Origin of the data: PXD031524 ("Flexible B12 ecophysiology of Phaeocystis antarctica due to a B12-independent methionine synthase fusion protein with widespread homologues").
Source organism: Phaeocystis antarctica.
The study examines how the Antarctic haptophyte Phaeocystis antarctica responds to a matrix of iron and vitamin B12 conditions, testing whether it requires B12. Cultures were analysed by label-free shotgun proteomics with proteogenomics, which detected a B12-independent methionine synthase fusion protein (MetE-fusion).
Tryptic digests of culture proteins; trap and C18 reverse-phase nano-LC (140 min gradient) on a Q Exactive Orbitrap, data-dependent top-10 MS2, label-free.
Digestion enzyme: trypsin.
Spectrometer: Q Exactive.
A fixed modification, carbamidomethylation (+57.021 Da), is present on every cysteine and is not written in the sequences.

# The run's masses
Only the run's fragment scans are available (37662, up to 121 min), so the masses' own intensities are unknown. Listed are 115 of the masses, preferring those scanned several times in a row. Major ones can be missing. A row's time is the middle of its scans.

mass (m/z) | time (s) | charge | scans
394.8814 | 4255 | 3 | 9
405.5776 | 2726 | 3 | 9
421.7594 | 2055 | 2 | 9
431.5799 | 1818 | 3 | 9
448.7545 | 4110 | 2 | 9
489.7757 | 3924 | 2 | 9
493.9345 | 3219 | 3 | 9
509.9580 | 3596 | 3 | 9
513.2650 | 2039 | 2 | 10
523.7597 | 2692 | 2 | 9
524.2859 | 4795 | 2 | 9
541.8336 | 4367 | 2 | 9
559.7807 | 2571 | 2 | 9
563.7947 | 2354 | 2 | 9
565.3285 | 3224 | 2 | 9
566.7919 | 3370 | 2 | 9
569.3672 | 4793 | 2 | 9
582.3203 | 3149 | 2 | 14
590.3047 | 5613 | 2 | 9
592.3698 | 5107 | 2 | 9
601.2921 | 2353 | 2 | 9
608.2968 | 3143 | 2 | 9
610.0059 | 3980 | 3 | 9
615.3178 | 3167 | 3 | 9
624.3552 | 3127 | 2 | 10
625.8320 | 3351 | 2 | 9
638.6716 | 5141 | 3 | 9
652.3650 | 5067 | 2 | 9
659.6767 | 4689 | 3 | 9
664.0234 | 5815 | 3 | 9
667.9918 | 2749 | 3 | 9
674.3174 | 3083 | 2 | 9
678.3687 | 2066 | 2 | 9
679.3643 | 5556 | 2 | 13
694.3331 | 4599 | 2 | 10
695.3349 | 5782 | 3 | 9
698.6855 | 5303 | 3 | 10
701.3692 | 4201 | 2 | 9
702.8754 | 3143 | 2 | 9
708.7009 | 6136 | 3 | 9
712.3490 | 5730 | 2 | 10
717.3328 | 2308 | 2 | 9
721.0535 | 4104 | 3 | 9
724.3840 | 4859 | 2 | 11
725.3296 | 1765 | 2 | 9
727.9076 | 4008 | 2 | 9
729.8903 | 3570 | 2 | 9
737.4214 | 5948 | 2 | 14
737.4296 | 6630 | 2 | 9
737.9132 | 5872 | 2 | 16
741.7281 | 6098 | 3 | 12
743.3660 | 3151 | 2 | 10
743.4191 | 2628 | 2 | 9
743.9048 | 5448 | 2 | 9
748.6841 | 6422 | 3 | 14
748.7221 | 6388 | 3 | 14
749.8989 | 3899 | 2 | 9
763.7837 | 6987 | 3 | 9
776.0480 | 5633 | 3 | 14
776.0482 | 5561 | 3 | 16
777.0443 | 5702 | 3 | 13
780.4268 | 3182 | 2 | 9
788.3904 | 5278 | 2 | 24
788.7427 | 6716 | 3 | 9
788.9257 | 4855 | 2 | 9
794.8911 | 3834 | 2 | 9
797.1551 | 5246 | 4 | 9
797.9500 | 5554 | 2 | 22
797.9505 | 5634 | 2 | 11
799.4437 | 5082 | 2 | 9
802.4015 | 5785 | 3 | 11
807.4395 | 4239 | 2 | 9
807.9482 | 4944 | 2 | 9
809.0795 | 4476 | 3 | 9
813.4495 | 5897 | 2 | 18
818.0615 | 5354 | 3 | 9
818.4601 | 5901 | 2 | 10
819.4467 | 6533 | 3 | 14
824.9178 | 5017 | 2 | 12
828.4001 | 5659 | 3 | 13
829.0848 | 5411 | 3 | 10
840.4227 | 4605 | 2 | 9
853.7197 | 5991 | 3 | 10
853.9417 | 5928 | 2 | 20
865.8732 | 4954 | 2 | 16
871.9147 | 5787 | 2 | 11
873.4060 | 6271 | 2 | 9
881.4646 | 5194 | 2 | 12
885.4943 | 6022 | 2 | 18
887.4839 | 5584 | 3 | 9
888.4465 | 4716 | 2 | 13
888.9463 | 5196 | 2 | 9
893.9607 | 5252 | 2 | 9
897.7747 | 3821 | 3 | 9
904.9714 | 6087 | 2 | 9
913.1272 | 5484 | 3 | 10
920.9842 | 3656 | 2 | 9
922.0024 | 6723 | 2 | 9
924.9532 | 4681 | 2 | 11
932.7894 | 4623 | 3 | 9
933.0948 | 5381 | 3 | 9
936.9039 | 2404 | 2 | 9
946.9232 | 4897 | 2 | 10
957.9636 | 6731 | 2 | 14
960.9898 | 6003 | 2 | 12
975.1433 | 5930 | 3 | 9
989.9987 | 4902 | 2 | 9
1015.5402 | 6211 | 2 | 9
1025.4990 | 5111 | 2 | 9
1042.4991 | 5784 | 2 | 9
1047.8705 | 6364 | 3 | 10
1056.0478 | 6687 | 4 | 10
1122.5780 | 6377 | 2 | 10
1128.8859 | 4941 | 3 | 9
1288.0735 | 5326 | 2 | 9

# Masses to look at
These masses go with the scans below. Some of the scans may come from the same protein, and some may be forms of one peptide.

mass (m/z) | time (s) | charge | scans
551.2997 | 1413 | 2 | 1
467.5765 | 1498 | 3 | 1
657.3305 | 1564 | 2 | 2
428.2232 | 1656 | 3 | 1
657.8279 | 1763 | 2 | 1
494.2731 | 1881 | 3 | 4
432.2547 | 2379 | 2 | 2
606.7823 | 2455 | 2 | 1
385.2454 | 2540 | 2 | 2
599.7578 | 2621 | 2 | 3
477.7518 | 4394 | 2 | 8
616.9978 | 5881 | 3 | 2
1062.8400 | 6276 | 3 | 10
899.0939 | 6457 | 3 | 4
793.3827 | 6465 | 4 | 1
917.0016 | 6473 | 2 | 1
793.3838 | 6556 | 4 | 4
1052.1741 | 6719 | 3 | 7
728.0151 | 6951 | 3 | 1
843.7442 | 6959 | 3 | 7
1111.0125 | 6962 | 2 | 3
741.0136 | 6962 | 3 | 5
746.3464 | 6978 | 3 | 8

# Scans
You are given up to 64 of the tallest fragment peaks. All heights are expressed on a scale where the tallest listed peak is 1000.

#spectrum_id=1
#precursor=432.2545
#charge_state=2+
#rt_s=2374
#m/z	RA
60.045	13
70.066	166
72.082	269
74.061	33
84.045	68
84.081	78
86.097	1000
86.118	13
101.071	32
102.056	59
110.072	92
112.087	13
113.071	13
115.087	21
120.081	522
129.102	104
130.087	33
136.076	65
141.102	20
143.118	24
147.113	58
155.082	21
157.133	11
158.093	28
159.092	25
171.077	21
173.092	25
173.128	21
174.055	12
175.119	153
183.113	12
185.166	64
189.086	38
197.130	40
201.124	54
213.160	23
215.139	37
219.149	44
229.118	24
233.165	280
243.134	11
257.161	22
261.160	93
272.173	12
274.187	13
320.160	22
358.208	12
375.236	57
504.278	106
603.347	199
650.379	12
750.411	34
Candidate: LFVETVR
Chance of being right: 0.99
Matched peaks: [(72.082, "immonium V"), (74.061, "immonium T"), (84.045, "immonium E-H2O"), (86.097, "immonium L/I"), (102.056, "immonium E"), (112.087, "immonium R-NH3"), (120.081, "immonium F"), (158.093, "y1-NH3"), (173.128, "TV-CO internal"), (175.119, "y1"), (183.113, "TV-H2O internal"), (201.124, "TV internal"), (229.118, "VE internal"), (233.165, "a2"), (257.161, "y2-NH3"), (261.160, "b2"), (274.187, "y2"), (358.208, "y3-NH3"), (375.236, "y3"), (504.278, "y4"), (603.347, "y5"), (750.411, "y6")]

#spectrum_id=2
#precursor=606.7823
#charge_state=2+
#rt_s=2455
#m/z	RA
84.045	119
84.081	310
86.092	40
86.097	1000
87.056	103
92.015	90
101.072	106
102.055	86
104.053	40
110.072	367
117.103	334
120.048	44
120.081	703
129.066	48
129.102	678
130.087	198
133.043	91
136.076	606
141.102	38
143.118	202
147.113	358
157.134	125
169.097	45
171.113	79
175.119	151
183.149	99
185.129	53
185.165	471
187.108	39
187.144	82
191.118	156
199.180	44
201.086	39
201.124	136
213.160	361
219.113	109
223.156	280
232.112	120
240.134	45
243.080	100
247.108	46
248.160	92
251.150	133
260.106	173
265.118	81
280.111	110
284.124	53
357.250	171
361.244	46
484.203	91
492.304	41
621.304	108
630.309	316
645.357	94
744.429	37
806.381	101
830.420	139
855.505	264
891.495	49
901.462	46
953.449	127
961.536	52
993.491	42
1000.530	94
Candidate: VCFNDTDLTK
Chance of being right: 0.99
Matched peaks: [(84.081, "immonium K-NH3"), (86.097, "immonium L/I"), (87.056, "immonium N"), (120.081, "immonium F"), (129.102, "y1-H2O"), (130.087, "y1-NH3"), (133.043, "immonium C(cam)"), (147.113, "y1"), (232.112, "a2"), (248.160, "y2"), (260.106, "b2"), (361.244, "y3"), (806.381, "y7"), (953.449, "y8")]

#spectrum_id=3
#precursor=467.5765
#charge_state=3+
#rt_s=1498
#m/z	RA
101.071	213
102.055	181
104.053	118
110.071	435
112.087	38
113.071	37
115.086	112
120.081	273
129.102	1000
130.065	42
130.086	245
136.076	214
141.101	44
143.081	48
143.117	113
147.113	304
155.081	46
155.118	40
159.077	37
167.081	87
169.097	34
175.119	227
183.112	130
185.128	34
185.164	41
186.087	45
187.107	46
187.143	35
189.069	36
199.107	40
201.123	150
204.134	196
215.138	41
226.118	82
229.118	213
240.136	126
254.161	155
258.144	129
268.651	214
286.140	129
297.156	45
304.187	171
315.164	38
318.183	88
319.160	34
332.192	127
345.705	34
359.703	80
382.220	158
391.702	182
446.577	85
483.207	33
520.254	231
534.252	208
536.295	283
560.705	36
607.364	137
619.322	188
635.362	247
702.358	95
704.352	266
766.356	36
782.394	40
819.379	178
Candidate: PRQPGVM[+15.9949]VGMGQK
Chance of being right: 0.99
Matched peaks: [(101.071, "immonium Q"), (104.053, "immonium M"), (112.087, "immonium R-NH3"), (129.102, "y1-H2O"), (130.086, "y1-NH3"), (147.113, "y1"), (240.136, "b4^2+"), (254.161, "b2"), (258.144, "y2-NH3"), (268.651, "b5^2+"), (315.164, "y3-NH3"), (318.183, "b6^2+"), (332.192, "y3"), (382.220, "b3"), (391.702, "b7^2+"), (520.254, "y5"), (536.295, "b5"), (607.364, "a6"), (619.322, "y6"), (635.362, "b6"), (702.358, "y7-CH4SO"), (766.356, "y7"), (782.394, "b7")]

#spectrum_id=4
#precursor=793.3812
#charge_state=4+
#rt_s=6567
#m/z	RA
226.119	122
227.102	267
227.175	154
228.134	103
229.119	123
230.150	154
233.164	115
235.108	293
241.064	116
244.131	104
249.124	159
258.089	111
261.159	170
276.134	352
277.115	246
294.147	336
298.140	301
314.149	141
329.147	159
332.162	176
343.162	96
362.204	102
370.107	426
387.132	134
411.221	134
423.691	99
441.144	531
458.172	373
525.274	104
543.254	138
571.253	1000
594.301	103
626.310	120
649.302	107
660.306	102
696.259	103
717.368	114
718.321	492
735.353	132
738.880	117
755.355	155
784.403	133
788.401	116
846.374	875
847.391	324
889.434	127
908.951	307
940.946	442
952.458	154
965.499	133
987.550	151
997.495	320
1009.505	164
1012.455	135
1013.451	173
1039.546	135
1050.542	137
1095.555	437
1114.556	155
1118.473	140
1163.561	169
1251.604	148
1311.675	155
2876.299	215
Candidate: CPEALFQPSFLGMEAAGIHELTYNSIM[+15.9949]K
Chance of being right: 0.90
Matched peaks: [(230.150, "y2-CH4SO"), (258.089, "b2"), (294.147, "y2"), (298.140, "PEA internal"), (314.149, "PSF-H2O internal"), (329.147, "EAAG internal"), (332.162, "PSF internal"), (387.132, "b3"), (411.221, "PEAL internal"), (458.172, "b4"), (571.253, "b5"), (626.310, "y10^2+"), (718.321, "b6"), (846.374, "b7"), (908.951, "y17-CH4SO^2+"), (940.946, "y17^2+"), (997.495, "y18^2+"), (1012.455, "b9-H2O"), (1013.451, "b9-NH3"), (1050.542, "y9-CH4SO"), (1114.556, "y9"), (1251.604, "y10")]

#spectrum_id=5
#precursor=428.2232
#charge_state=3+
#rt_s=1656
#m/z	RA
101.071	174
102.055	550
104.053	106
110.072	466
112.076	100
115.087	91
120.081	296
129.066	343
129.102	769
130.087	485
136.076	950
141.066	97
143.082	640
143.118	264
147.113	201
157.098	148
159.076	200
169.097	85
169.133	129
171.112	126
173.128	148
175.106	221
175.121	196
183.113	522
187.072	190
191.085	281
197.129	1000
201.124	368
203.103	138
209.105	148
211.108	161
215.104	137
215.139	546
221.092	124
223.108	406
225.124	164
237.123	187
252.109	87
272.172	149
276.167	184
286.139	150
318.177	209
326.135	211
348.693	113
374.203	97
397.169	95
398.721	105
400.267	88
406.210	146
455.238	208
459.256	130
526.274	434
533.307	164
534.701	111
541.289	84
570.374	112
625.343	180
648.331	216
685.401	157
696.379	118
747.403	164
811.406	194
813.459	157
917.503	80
Candidate: EIEVDAVAHNGK via the M+1 peak
Chance of being right: 0.99
Matched peaks: [(102.055, "a1"), (110.072, "immonium H"), (129.102, "y1-H2O"), (130.087, "y1-NH3"), (147.113, "y1"), (215.139, "a2"), (225.124, "b2-H2O"), (286.139, "VDA internal"), (318.177, "y3"), (348.693, "y7^2+"), (406.210, "y8^2+"), (455.238, "y4"), (526.274, "y5"), (625.343, "y6"), (696.379, "y7"), (811.406, "y8")]

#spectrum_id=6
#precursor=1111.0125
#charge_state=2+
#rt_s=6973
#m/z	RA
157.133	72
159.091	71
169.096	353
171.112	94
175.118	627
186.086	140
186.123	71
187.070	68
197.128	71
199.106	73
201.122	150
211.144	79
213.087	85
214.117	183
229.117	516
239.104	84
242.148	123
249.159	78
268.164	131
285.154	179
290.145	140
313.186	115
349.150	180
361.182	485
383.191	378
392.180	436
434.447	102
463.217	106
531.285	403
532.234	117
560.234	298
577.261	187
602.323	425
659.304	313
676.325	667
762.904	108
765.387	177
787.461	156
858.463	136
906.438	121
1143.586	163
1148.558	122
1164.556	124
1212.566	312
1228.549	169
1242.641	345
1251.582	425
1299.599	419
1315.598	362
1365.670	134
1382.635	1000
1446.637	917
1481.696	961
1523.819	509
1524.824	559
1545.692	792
Candidate: DLYANVVMSGGTTM[+15.9949]YAGIADR
Chance of being right: 0.80
Close rivals: DLYANVVM[+15.9949]SGGTTMYAGIADR, 0.10
Localization is not certain.
Matched peaks for the leading candidate: [(171.112, "GI internal"), (175.118, "y1"), (186.086, "AN internal"), (186.123, "NV-CO internal"), (187.070, "AD internal"), (201.122, "a2"), (214.117, "NV internal"), (229.117, "b2"), (242.148, "AGI internal"), (285.154, "ANV internal"), (290.145, "y2"), (313.186, "NVV internal"), (349.150, "YAN internal"), (361.182, "y3"), (392.180, "b3"), (463.217, "b4"), (531.285, "y5"), (560.234, "b5-NH3"), (577.261, "b5"), (602.323, "y6"), (659.304, "b6-NH3"), (676.325, "b6"), (765.387, "y7"), (906.438, "b8"), (1164.556, "y12-CH4SO"), (1228.549, "y12"), (1315.598, "y13"), (1382.635, "y14-CH4SO"), (1446.637, "y14"), (1481.696, "y15-CH4SO"), (1545.692, "y15")]

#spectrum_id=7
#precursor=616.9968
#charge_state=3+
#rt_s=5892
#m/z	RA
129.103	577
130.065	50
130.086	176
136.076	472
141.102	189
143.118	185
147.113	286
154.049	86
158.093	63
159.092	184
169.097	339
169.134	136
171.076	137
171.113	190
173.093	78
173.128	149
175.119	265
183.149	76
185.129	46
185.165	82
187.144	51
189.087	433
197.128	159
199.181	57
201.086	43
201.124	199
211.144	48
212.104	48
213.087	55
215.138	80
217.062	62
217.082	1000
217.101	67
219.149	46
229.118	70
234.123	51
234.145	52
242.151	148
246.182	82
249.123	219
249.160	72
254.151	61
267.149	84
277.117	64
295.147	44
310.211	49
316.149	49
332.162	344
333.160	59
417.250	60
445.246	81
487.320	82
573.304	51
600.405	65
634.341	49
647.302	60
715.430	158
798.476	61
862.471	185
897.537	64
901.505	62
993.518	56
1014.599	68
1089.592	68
Candidate: SEVPAYLQVM[+15.9949]DIAGLVK
Chance of being right: 0.99
Matched peaks: [(129.103, "y1-H2O"), (130.086, "y1-NH3"), (136.076, "immonium Y"), (147.113, "y1"), (189.087, "a2"), (217.082, "b2"), (242.151, "IAG internal"), (246.182, "y2"), (316.149, "b3"), (332.162, "PAY internal"), (445.246, "PAYL internal"), (487.320, "y5"), (573.304, "PAYLQ internal"), (600.405, "y6"), (647.302, "b6"), (715.430, "y7"), (798.476, "y8-CH4SO"), (862.471, "y8"), (897.537, "y9-CH4SO"), (1089.592, "y10")]

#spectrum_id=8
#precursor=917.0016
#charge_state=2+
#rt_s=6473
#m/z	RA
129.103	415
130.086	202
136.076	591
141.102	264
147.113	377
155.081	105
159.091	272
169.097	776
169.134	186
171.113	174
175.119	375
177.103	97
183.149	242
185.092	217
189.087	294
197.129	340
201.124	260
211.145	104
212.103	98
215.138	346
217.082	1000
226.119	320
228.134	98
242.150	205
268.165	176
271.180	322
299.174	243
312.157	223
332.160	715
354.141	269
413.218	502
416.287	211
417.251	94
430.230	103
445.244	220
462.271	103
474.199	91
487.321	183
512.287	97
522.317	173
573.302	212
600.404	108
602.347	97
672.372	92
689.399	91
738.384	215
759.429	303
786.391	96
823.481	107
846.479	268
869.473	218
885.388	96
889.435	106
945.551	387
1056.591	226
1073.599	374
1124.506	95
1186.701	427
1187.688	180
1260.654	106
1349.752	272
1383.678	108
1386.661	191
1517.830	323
Relative to scan 7, this peptide measures about 15.98 Da lighter. Recurring here: that scan's b2, y1, y5 and y6. Shifted by that mass: scan 7's y8 to 846.479, y10 to 1073.599.
Candidate: SEVPAYLQVMDIAGLVK
Chance of being right: 0.99
Matched peaks: [(129.103, "y1-H2O"), (130.086, "y1-NH3"), (136.076, "immonium Y"), (147.113, "y1"), (189.087, "a2"), (217.082, "b2"), (242.150, "IAG internal"), (268.165, "VPA internal"), (332.160, "PAY internal"), (416.287, "y4"), (445.244, "PAYL internal"), (474.199, "QVMD internal"), (487.321, "y5"), (573.302, "PAYLQ internal"), (600.404, "y6"), (672.372, "PAYLQV internal"), (759.429, "y14^2+"), (846.479, "y8"), (945.551, "y9"), (1056.591, "y10-NH3"), (1073.599, "y10"), (1186.701, "y11"), (1349.752, "y12"), (1517.830, "y14")]

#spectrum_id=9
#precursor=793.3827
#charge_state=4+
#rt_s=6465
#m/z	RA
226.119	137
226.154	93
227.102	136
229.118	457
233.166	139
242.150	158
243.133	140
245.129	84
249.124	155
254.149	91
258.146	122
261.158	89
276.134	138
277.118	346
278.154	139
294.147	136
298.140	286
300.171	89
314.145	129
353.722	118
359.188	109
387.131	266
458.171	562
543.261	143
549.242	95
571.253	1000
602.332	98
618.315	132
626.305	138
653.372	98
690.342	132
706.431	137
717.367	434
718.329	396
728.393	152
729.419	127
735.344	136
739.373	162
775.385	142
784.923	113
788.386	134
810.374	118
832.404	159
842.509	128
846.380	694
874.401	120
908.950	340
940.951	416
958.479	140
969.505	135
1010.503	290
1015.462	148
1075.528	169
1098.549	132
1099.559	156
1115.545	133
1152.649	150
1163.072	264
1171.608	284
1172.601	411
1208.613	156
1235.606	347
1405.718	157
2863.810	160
The same precursor as scan 4, but 2 min earlier. A modification may sit on another residue here, which would move the fragments between the two sites. Shared peaks include scan 4's b3, b4, b5, b6, b7 and y17^2+.
Candidate: CPEALFQPSFLGM[+15.9949]EAAGIHELTYNSIMK
Chance of being right: 0.90
Matched peaks: [(242.150, "AGI internal"), (278.154, "y2"), (298.140, "PEA internal"), (387.131, "b3"), (458.171, "b4"), (543.261, "a5"), (571.253, "b5"), (618.315, "y10^2+"), (718.329, "b6"), (846.380, "b7"), (908.950, "y17-CH4SO^2+"), (940.951, "y17^2+"), (969.505, "y8"), (1098.549, "y9"), (1099.559, "y9 13C"), (1163.072, "y21^2+"), (1235.606, "y10"), (1405.718, "y12")]

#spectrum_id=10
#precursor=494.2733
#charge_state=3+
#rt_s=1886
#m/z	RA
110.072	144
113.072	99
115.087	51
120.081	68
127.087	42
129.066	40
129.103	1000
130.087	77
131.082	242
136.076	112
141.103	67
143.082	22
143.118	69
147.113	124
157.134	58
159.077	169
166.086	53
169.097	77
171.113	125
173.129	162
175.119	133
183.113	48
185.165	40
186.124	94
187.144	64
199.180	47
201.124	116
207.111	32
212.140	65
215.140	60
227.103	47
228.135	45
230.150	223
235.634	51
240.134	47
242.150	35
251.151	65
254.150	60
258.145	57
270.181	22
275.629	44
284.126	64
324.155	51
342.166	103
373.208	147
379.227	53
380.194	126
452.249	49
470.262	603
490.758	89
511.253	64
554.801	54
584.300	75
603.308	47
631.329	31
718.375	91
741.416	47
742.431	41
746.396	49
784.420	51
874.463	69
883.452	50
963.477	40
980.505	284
Candidate: ASLTKPADLNPPEK
Chance of being right: 0.99
Matched peaks: [(129.103, "y1-H2O"), (130.087, "y1-NH3"), (131.082, "a2"), (147.113, "y1"), (159.077, "b2"), (235.634, "y4^2+"), (242.150, "b5-H2O^2+"), (254.150, "b3-H2O"), (258.145, "y2-H2O"), (284.126, "PAD internal"), (324.155, "PPE internal"), (373.208, "b4"), (452.249, "y4-H2O"), (470.262, "y4"), (490.758, "y9^2+"), (511.253, "PADLN internal"), (554.801, "b11^2+"), (584.300, "y5"), (784.420, "b8"), (883.452, "y8"), (963.477, "y9-NH3"), (980.505, "y9")]

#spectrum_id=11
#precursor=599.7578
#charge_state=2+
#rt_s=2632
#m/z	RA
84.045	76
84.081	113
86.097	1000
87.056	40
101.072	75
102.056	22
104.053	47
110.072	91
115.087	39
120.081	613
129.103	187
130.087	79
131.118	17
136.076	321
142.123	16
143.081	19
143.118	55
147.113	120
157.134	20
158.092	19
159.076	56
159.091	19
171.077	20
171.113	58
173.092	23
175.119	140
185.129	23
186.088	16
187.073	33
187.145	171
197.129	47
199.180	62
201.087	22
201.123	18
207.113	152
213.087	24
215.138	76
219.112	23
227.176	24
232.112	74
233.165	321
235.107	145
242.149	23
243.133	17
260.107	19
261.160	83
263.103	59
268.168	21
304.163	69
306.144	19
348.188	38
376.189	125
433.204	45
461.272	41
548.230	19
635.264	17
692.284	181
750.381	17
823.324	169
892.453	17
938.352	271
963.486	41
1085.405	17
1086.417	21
Candidate: LFDMGSDEER
Chance of being right: 0.99
Matched peaks: [(84.045, "immonium E-H2O"), (86.097, "immonium L/I"), (102.056, "immonium E"), (104.053, "immonium M"), (120.081, "immonium F"), (158.092, "y1-NH3"), (175.119, "y1"), (233.165, "a2"), (235.107, "FD-CO internal"), (261.160, "b2"), (263.103, "FD internal"), (304.163, "y2"), (348.188, "a3"), (376.189, "b3"), (433.204, "y3"), (548.230, "y4"), (635.264, "y5"), (692.284, "y6"), (823.324, "y7"), (938.352, "y8")]

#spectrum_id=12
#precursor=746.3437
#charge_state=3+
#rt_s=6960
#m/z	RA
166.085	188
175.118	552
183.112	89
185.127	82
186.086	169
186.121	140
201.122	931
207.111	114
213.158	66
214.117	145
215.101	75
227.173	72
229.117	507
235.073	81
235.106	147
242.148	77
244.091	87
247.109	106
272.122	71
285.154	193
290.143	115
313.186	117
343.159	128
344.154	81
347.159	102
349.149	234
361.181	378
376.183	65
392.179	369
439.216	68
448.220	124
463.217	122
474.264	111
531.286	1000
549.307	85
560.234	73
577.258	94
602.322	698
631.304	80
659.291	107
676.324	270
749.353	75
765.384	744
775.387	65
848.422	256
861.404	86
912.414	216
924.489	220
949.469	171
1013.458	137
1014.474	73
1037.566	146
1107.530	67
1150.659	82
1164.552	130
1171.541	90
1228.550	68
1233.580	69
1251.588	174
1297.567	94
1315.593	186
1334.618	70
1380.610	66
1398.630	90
Candidate: DLYANVVM[+15.9949]SGGTTM[+15.9949]YAGIADR
Chance of being right: 0.99
Matched peaks: [(175.118, "y1"), (185.127, "IA internal"), (186.086, "AN internal"), (186.121, "NV-CO internal"), (201.122, "a2"), (207.111, "YA-CO internal"), (214.117, "NV internal"), (229.117, "b2"), (235.073, "M[+15.9949]S internal"), (235.106, "YA internal"), (242.148, "AGI internal"), (247.109, "VM[+15.9949] internal"), (285.154, "ANV internal"), (290.143, "y2"), (313.186, "NVV internal"), (344.154, "y3-NH3"), (349.149, "YAN internal"), (361.181, "y3"), (392.179, "b3"), (463.217, "b4"), (474.264, "y4"), (531.286, "y5"), (560.234, "b5-NH3"), (577.258, "b5"), (602.322, "y6"), (659.291, "b6-NH3"), (676.324, "b6"), (765.384, "y7"), (775.387, "b7"), (848.422, "y8-CH4SO"), (912.414, "y8"), (949.469, "y9-CH4SO"), (1013.458, "y9"), (1107.530, "y11-CH4SO"), (1164.552, "y12-CH4SO"), (1171.541, "y11"), (1228.550, "y12"), (1251.588, "y13-CH4SO"), (1297.567, "y13-H2O"), (1315.593, "y13"), (1398.630, "y14-CH4SO")]

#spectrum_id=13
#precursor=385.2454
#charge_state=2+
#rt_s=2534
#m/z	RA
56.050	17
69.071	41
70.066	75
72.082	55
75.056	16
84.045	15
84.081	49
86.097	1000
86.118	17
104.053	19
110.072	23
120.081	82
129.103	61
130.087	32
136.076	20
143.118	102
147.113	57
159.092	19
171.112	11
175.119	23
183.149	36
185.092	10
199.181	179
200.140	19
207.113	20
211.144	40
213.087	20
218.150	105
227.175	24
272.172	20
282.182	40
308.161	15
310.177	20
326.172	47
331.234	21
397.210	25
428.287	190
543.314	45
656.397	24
Candidate: IIDPLAK
Chance of being right: 0.99
Matched peaks: [(70.066, "immonium P"), (84.081, "immonium K-NH3"), (86.097, "immonium L/I"), (129.103, "y1-H2O"), (130.087, "y1-NH3"), (147.113, "y1"), (183.149, "PL-CO internal"), (185.092, "DP-CO internal"), (199.181, "a2"), (200.140, "y2-H2O"), (211.144, "PL internal"), (213.087, "DP internal"), (218.150, "y2"), (227.175, "b2"), (282.182, "PLA internal"), (326.172, "IDP internal"), (331.234, "y3"), (397.210, "DPLA internal"), (428.287, "y4"), (543.314, "y5"), (656.397, "y6")]

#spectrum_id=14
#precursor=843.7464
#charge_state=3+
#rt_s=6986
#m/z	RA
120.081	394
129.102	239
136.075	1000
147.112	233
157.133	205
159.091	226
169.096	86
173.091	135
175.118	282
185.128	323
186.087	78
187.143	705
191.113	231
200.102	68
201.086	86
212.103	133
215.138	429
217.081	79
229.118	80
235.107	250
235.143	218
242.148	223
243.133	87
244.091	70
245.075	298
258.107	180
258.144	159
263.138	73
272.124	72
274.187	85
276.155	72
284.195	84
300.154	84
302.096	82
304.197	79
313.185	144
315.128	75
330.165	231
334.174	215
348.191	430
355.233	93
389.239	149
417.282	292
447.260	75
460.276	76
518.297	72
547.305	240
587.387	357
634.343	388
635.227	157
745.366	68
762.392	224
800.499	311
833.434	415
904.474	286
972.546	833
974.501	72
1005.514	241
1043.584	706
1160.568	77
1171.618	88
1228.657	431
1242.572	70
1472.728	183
Candidate: LAYVALDFDQEMQTAAQSSALEK
Chance of being right: 0.99
Matched peaks: [(120.081, "immonium F"), (129.102, "y1-H2O"), (136.075, "immonium Y"), (147.112, "y1"), (157.133, "a2"), (185.128, "b2"), (258.144, "y2-H2O"), (276.155, "y2"), (284.195, "VAL internal"), (300.154, "ALD internal"), (334.174, "AYV internal"), (348.191, "b3"), (389.239, "y3"), (447.260, "b4"), (460.276, "y4"), (518.297, "b5"), (547.305, "y5"), (634.343, "y6"), (745.366, "y7-NH3"), (762.392, "y7"), (833.434, "y8"), (904.474, "y9"), (1005.514, "y10")]

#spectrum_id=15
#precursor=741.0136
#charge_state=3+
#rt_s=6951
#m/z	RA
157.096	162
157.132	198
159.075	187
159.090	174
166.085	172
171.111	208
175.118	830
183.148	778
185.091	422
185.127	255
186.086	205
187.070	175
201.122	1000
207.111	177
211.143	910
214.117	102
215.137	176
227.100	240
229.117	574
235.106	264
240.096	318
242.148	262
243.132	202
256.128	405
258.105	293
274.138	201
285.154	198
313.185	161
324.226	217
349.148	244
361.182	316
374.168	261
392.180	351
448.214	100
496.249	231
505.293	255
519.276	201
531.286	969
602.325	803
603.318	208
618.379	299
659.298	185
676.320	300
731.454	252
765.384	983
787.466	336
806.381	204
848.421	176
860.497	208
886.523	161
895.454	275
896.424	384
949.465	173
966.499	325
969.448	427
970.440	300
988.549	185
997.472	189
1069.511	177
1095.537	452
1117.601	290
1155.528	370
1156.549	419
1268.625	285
Against scan 12, the neutral mass is about 15.99 Da lighter. Shared peaks include that scan's b2, b3, b6, y1, y3, y5, y6 and y7. Moved by the same mass: scan 12's y8 to 896.424, y9 to 997.472.
Candidate: DLYANVVM[+15.9949]SGGTTMYAGIADR
Chance of being right: 0.99
Matched peaks: [(175.118, "y1"), (201.122, "a2"), (229.117, "b2"), (242.148, "AGI internal"), (285.154, "ANV internal"), (313.185, "NVV internal"), (349.148, "YAN internal"), (361.182, "y3"), (374.168, "b3-H2O"), (392.180, "b3"), (448.214, "YANV internal"), (531.286, "y5"), (602.325, "y6"), (659.298, "b6-NH3"), (676.320, "b6"), (765.384, "y7"), (896.424, "y8"), (997.472, "y9")]

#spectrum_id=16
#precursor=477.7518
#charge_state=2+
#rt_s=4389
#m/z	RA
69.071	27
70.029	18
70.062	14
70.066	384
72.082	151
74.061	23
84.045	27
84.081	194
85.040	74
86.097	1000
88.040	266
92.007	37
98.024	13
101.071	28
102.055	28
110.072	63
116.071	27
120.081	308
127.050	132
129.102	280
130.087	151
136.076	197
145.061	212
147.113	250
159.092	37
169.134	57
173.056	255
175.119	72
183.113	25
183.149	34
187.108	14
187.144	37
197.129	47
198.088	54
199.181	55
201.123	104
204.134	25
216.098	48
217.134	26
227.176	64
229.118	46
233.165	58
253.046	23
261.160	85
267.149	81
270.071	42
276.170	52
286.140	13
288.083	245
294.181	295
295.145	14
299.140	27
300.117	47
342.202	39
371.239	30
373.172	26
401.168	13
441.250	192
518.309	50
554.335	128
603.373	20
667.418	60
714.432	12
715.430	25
Candidate: DGDIIFFK
Chance of being right: 0.99
Matched peaks: [(84.081, "immonium K-NH3"), (86.097, "immonium L/I"), (88.040, "a1"), (120.081, "immonium F"), (129.102, "y1-H2O"), (130.087, "y1-NH3"), (145.061, "a2"), (147.113, "y1"), (173.056, "b2"), (199.181, "II-CO internal"), (201.123, "DI-CO internal"), (227.176, "II internal"), (229.118, "DI internal"), (233.165, "IF-CO internal"), (261.160, "IF internal"), (267.149, "FF-CO internal"), (270.071, "b3-H2O"), (276.170, "y2-H2O"), (286.140, "GDI internal"), (288.083, "b3"), (294.181, "y2"), (295.145, "FF internal"), (342.202, "DII internal"), (373.172, "a4"), (401.168, "b4"), (441.250, "y3"), (554.335, "y4"), (667.418, "y5")]

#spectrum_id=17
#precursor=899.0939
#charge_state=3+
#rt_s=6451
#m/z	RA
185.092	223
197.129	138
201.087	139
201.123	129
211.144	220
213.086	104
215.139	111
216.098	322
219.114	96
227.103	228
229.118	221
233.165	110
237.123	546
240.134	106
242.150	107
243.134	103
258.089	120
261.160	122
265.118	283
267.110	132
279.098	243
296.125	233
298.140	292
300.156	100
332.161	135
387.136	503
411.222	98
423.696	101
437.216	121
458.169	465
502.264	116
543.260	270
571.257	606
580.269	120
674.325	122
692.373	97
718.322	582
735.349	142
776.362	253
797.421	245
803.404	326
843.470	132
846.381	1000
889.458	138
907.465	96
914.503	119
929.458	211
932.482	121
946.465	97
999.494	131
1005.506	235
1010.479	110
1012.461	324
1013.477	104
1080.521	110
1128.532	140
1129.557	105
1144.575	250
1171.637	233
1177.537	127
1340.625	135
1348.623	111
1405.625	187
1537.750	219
Against scan 4, this peptide measures about 475.24 Da lighter. The peaks in common include scan 4's b2, b3, b4, b5, b6 and b7. Shifted by that mass: scan 4's y10 to 776.362 (y6 here).
Candidate: CPEALFQPSFLGMEAAGIHELTYN
Chance of being right: 0.99
Matched peaks: [(242.150, "AGI internal"), (258.089, "b2"), (279.098, "y2-NH3"), (296.125, "y2"), (298.140, "PEA internal"), (332.161, "PSF internal"), (387.136, "b3"), (411.222, "PEAL internal"), (437.216, "GIHE internal"), (458.169, "b4"), (502.264, "PSFLG internal"), (543.260, "a5"), (571.257, "b5"), (718.322, "b6"), (776.362, "y6"), (846.381, "b7"), (889.458, "y7"), (946.465, "y8"), (999.494, "y9-H2O"), (1012.461, "b9-H2O"), (1177.537, "b10"), (1348.623, "y12"), (1405.625, "y13")]

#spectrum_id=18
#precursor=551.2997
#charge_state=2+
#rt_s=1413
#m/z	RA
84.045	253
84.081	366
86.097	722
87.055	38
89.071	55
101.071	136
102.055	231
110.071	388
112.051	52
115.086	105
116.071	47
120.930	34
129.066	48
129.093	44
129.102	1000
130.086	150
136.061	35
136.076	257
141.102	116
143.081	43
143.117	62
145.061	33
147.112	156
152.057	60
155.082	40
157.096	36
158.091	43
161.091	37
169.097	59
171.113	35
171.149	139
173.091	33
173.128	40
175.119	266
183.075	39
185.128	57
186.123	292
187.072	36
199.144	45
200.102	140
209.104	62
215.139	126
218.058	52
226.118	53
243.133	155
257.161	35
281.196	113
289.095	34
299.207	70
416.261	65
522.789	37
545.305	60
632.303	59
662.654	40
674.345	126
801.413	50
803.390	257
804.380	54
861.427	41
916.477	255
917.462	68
Candidate: GKLEEEAAVR
Chance of being right: 0.99
Matched peaks: [(84.045, "immonium E-H2O"), (84.081, "immonium K-NH3"), (86.097, "immonium L/I"), (102.055, "immonium E"), (158.091, "y1-NH3"), (169.097, "b2-NH3"), (175.119, "y1"), (186.123, "b2"), (257.161, "y2-NH3"), (281.196, "b3-H2O"), (299.207, "b3"), (416.261, "y4"), (522.789, "y9^2+"), (545.305, "y5"), (674.345, "y6"), (803.390, "y7"), (916.477, "y8")]

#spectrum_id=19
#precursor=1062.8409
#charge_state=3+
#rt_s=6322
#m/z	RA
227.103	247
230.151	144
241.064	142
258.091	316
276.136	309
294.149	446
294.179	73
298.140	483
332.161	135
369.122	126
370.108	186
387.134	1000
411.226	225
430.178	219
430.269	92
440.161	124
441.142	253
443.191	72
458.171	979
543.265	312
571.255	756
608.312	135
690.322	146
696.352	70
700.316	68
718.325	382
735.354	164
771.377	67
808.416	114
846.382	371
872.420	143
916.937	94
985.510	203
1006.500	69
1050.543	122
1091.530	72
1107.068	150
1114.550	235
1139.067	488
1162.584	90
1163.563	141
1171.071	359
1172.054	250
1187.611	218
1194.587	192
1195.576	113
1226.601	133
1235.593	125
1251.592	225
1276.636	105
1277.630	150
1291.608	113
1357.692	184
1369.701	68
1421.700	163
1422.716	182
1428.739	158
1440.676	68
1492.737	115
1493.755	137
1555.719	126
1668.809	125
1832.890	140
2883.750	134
Compared with scan 9, the neutral mass is about 16.00 Da heavier. Shared peaks include that scan's b3, b4, b5, b6 and b7. Shifted by that mass: scan 9's y2 to 294.149, y8 to 985.510, y9 to 1114.550, y10 to 1251.592, y12 to 1421.700.
Candidate: CPEALFQPSFLGM[+15.9949]EAAGIHELTYNSIM[+15.9949]K
Chance of being right: 0.99
Matched peaks: [(227.103, "PE internal"), (230.151, "y2-CH4SO"), (258.091, "b2"), (276.136, "y2-H2O"), (294.149, "y2"), (298.140, "PEA internal"), (332.161, "PSF internal"), (369.122, "b3-H2O"), (387.134, "b3"), (411.226, "PEAL internal"), (430.178, "a4"), (430.269, "y4-CH4SO"), (440.161, "b4-H2O"), (458.171, "b4"), (543.265, "a5"), (571.255, "b5"), (608.312, "y5"), (700.316, "b6-H2O"), (718.325, "b6"), (771.377, "y6"), (808.416, "y7-CH4SO"), (846.382, "b7"), (872.420, "y7"), (985.510, "y8"), (1050.543, "y9-CH4SO"), (1114.550, "y9"), (1139.067, "y21-CH4SO^2+"), (1171.071, "y21^2+"), (1187.611, "y10-CH4SO"), (1251.592, "y10"), (1421.700, "y12"), (1492.737, "y13"), (1832.890, "y17-CH4SO")]

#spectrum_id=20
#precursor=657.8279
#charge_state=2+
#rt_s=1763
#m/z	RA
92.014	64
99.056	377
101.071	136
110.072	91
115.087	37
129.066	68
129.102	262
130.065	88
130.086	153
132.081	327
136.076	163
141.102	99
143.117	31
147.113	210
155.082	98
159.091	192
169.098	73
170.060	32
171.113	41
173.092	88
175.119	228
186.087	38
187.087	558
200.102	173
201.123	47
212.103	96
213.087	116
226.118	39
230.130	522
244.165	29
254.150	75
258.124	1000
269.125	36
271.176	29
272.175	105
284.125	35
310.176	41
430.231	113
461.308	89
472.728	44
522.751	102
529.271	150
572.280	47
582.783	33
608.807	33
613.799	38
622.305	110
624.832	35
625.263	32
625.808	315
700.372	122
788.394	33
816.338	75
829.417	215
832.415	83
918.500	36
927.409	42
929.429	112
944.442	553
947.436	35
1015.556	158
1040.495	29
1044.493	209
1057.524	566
Candidate: AWIDENRPGEK
Chance of being right: 0.99
Matched peaks: [(129.102, "y1-H2O"), (130.086, "y1-NH3"), (147.113, "y1"), (155.082, "PG internal"), (159.091, "immonium W"), (230.130, "a2"), (258.124, "b2"), (284.125, "PGE internal"), (430.231, "y4"), (472.728, "y8^2+"), (529.271, "y9^2+"), (613.799, "y10-NH3^2+"), (622.305, "y10^2+"), (700.372, "y6"), (829.417, "y7"), (927.409, "y8-NH3"), (944.442, "y8"), (1040.495, "y9-NH3"), (1057.524, "y9")]

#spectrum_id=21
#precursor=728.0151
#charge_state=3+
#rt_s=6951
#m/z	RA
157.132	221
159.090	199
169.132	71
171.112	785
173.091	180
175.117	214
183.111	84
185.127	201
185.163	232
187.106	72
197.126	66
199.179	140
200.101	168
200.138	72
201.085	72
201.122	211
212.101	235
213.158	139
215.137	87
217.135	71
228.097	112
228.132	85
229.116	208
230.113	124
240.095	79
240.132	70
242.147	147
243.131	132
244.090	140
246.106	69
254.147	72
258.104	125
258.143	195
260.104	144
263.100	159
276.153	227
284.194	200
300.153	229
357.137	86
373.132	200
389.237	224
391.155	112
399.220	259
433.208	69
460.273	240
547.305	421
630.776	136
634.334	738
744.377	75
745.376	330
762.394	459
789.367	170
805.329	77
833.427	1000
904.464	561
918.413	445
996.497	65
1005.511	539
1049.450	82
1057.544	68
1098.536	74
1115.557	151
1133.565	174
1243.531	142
Relative to scan 14, this peptide measures about 347.19 Da lighter. Shared peaks include scan 14's y3, y4, y5, y6, y7, y8, y9 and y10.
Candidate: VALDFDQEMQTAAQSSALEK
Chance of being right: 0.99
Matched peaks: [(157.132, "AL-CO internal"), (171.112, "b2"), (173.091, "TA internal"), (185.127, "AL internal"), (200.101, "AQ internal"), (201.122, "LD-CO internal"), (212.101, "QT-H2O internal"), (215.137, "LE-CO internal"), (228.097, "SSA-H2O internal"), (229.116, "LD internal"), (230.113, "QT internal"), (240.095, "QE-H2O internal"), (243.131, "LE internal"), (244.090, "DQ internal"), (246.106, "SSA internal"), (258.104, "QE internal"), (258.143, "y2-H2O"), (260.104, "MQ internal"), (263.100, "DF internal"), (276.153, "y2"), (284.194, "b3"), (300.153, "ALD internal"), (373.132, "DQE internal"), (389.237, "y3"), (391.155, "FDQ internal"), (399.220, "b4"), (460.273, "y4"), (547.305, "y5"), (634.334, "y6"), (744.377, "y7-H2O"), (762.394, "y7"), (789.367, "b7"), (833.427, "y8"), (904.464, "y9"), (918.413, "b8"), (1005.511, "y10"), (1049.450, "b9"), (1115.557, "y11-H2O"), (1133.565, "y11")]

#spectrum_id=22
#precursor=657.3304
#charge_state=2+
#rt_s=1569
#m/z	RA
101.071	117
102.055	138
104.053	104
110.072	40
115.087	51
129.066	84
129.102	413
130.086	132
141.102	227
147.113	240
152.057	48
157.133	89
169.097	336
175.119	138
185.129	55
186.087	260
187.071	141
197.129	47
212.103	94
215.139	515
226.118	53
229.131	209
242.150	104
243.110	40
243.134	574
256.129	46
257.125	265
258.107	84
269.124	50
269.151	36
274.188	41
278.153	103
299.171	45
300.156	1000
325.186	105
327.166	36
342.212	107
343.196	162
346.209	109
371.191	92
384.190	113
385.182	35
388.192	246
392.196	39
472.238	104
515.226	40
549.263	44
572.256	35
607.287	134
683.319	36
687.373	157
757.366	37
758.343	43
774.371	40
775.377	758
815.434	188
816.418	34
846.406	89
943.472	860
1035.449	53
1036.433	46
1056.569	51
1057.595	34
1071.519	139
Candidate: IEGAPAPASQMNK
Chance of being right: 0.98
Matched peaks: [(101.071, "immonium Q"), (102.055, "immonium E"), (104.053, "immonium M"), (129.102, "y1-H2O"), (130.086, "y1-NH3"), (141.102, "AP-CO internal"), (147.113, "y1"), (169.097, "AP internal"), (187.071, "EG internal"), (215.139, "a2"), (226.118, "GAP internal"), (243.134, "b2"), (256.129, "PAS internal"), (258.107, "EGA internal"), (300.156, "b3"), (327.166, "APAS internal"), (343.196, "a4"), (371.191, "b4"), (384.190, "PASQ internal"), (388.192, "y7^2+"), (392.196, "y3"), (472.238, "y9^2+"), (515.226, "PASQM internal"), (607.287, "y5"), (757.366, "y7-H2O"), (758.343, "y7-NH3"), (775.377, "y7"), (943.472, "y9"), (1071.519, "y11")]
Likely also present: AGGALGAGAGGGGIAQK/2 at m/z 656.85, with b2 129.066, b3 186.087, b4 257.125, y3 346.209, y10 815.434

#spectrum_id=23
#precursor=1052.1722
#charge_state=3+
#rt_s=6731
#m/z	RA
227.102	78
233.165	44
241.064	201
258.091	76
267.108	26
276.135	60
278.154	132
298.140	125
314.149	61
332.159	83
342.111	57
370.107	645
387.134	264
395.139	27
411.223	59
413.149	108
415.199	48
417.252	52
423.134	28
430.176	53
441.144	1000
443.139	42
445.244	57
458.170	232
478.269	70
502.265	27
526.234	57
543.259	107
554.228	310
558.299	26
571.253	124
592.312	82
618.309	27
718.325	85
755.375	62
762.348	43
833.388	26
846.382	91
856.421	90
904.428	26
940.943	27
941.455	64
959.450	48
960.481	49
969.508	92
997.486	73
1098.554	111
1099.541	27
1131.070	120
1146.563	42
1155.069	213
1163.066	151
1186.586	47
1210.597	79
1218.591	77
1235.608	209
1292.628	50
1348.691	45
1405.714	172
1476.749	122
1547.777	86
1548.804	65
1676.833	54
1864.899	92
Compared with scan 4, the neutral mass is about 16.00 Da lighter. Recurring here: scan 4's b2, b3, b4, b5, b6 and b7. Shifted by that mass, divided by the ion's charge: that scan's y2 to 278.154, y9 to 1098.554, y10 to 1235.608, y10^2+ to 618.309.
Candidate: CPEALFQPSFLGMEAAGIHELTYNSIMK
Chance of being right: 0.99
Matched peaks: [(227.102, "PE internal"), (258.091, "b2"), (267.108, "HE internal"), (276.135, "FQ internal"), (278.154, "y2"), (298.140, "PEA internal"), (314.149, "PSF-H2O internal"), (332.159, "PSF internal"), (387.134, "b3"), (411.223, "PEAL internal"), (430.176, "a4"), (445.244, "PSFL internal"), (458.170, "b4"), (478.269, "y4"), (502.265, "PSFLG internal"), (543.259, "a5"), (571.253, "b5"), (592.312, "y5"), (618.309, "y10^2+"), (718.325, "b6"), (755.375, "y6"), (846.382, "b7"), (856.421, "y7"), (969.508, "y8"), (1098.554, "y9"), (1146.563, "y21-NH3^2+"), (1155.069, "y21^2+"), (1218.591, "y10-NH3"), (1235.608, "y10"), (1292.628, "y23^2+"), (1348.691, "y11"), (1405.714, "y12"), (1476.749, "y13"), (1547.777, "y14"), (1676.833, "y15"), (1864.899, "y17")]

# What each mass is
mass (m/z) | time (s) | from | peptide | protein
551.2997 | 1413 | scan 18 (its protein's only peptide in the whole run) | GKLEEEAAVR | non-specific serine/threonine protein kinase (A0A7S0HTQ2) (rests on one peptide)
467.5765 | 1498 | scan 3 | PRQPGVM[+15.9949]VGMGQK | Actin (A0A6T7U5C1)
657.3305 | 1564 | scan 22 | IEGAPAPASQMNK | Obg-like ATPase 1 (A0A7S0HH91)
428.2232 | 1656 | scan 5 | EIEVDAVAHNGK via the M+1 peak | carbamoyl-phosphate synthase (ammonia) (A0A7S0E0L7)
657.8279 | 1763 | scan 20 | AWIDENRPGEK | Obg-like ATPase 1 (A0A7S0HH91)
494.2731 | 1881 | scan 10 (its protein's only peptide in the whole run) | ASLTKPADLNPPEK | Nucleoside-diphosphate kinase (A0A7S0EGH4) (rests on one peptide)
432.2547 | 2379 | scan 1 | LFVETVR | carbamoyl-phosphate synthase (ammonia) (A0A7S0E0L7)
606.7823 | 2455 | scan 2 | VCFNDTDLTK | carbamoyl-phosphate synthase (ammonia) (A0A7S0E0L7)
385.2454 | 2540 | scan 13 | IIDPLAK | Obg-like ATPase 1 (A0A7S0HH91)
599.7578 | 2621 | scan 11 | LFDMGSDEER | Obg-like ATPase 1 (A0A7S0HH91)
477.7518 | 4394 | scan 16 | DGDIIFFK | Obg-like ATPase 1 (A0A7S0HH91)
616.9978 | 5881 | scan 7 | SEVPAYLQVM[+15.9949]DIAGLVK | Obg-like ATPase 1 (A0A7S0HH91)
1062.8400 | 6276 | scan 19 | CPEALFQPSFLGM[+15.9949]EAAGIHELTYNSIM[+15.9949]K | Actin (A0A6T7U5C1)
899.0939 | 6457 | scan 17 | CPEALFQPSFLGMEAAGIHELTYN | Actin (A0A6T7U5C1)
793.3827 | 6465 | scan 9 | CPEALFQPSFLGM[+15.9949]EAAGIHELTYNSIMK | Actin (A0A6T7U5C1)
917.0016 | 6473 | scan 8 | SEVPAYLQVMDIAGLVK | Obg-like ATPase 1 (A0A7S0HH91)
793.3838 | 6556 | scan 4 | CPEALFQPSFLGMEAAGIHELTYNSIM[+15.9949]K | Actin (A0A6T7U5C1)
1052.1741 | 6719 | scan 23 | CPEALFQPSFLGMEAAGIHELTYNSIMK | Actin (A0A6T7U5C1)
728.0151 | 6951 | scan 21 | VALDFDQEMQTAAQSSALEK | Actin (A0A6T7U5C1)
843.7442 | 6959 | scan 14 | LAYVALDFDQEMQTAAQSSALEK | Actin (A0A6T7U5C1)
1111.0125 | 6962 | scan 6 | DLYANVVMSGGTTM[+15.9949]YAGIADR (site uncertain) | Actin (A0A6T7U5C1)
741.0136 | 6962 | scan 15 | DLYANVVM[+15.9949]SGGTTMYAGIADR | Actin (A0A6T7U5C1)
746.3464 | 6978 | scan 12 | DLYANVVM[+15.9949]SGGTTM[+15.9949]YAGIADR | Actin (A0A6T7U5C1)

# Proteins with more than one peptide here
- Scans 1, 2 and 5: 3 peptides of carbamoyl-phosphate synthase (ammonia) (PANT1444_LOCUS1859, A0A7S0E0L7). These scans cover residues 255-264, 289-300 and 329-335 of its 606 residues.
- Scans 3, 4, 6, 9, 12, 14, 15, 17, 19, 21 and 23: 6 peptides of Actin (PANT1444_LOCUS18605, A0A6T7U5C1). These scans cover residues 39-51, 217-239, 258-285 and 293-313 of its 333 residues.
- Scans 7, 8, 11, 13, 16, 20 and 22: 6 peptides of Obg-like ATPase 1 (PANT1444_LOCUS9628, A0A7S0HH91). These scans cover residues 81-97, 166-172, 252-262, 274-283, 292-304 and 390-397 of its 406 residues.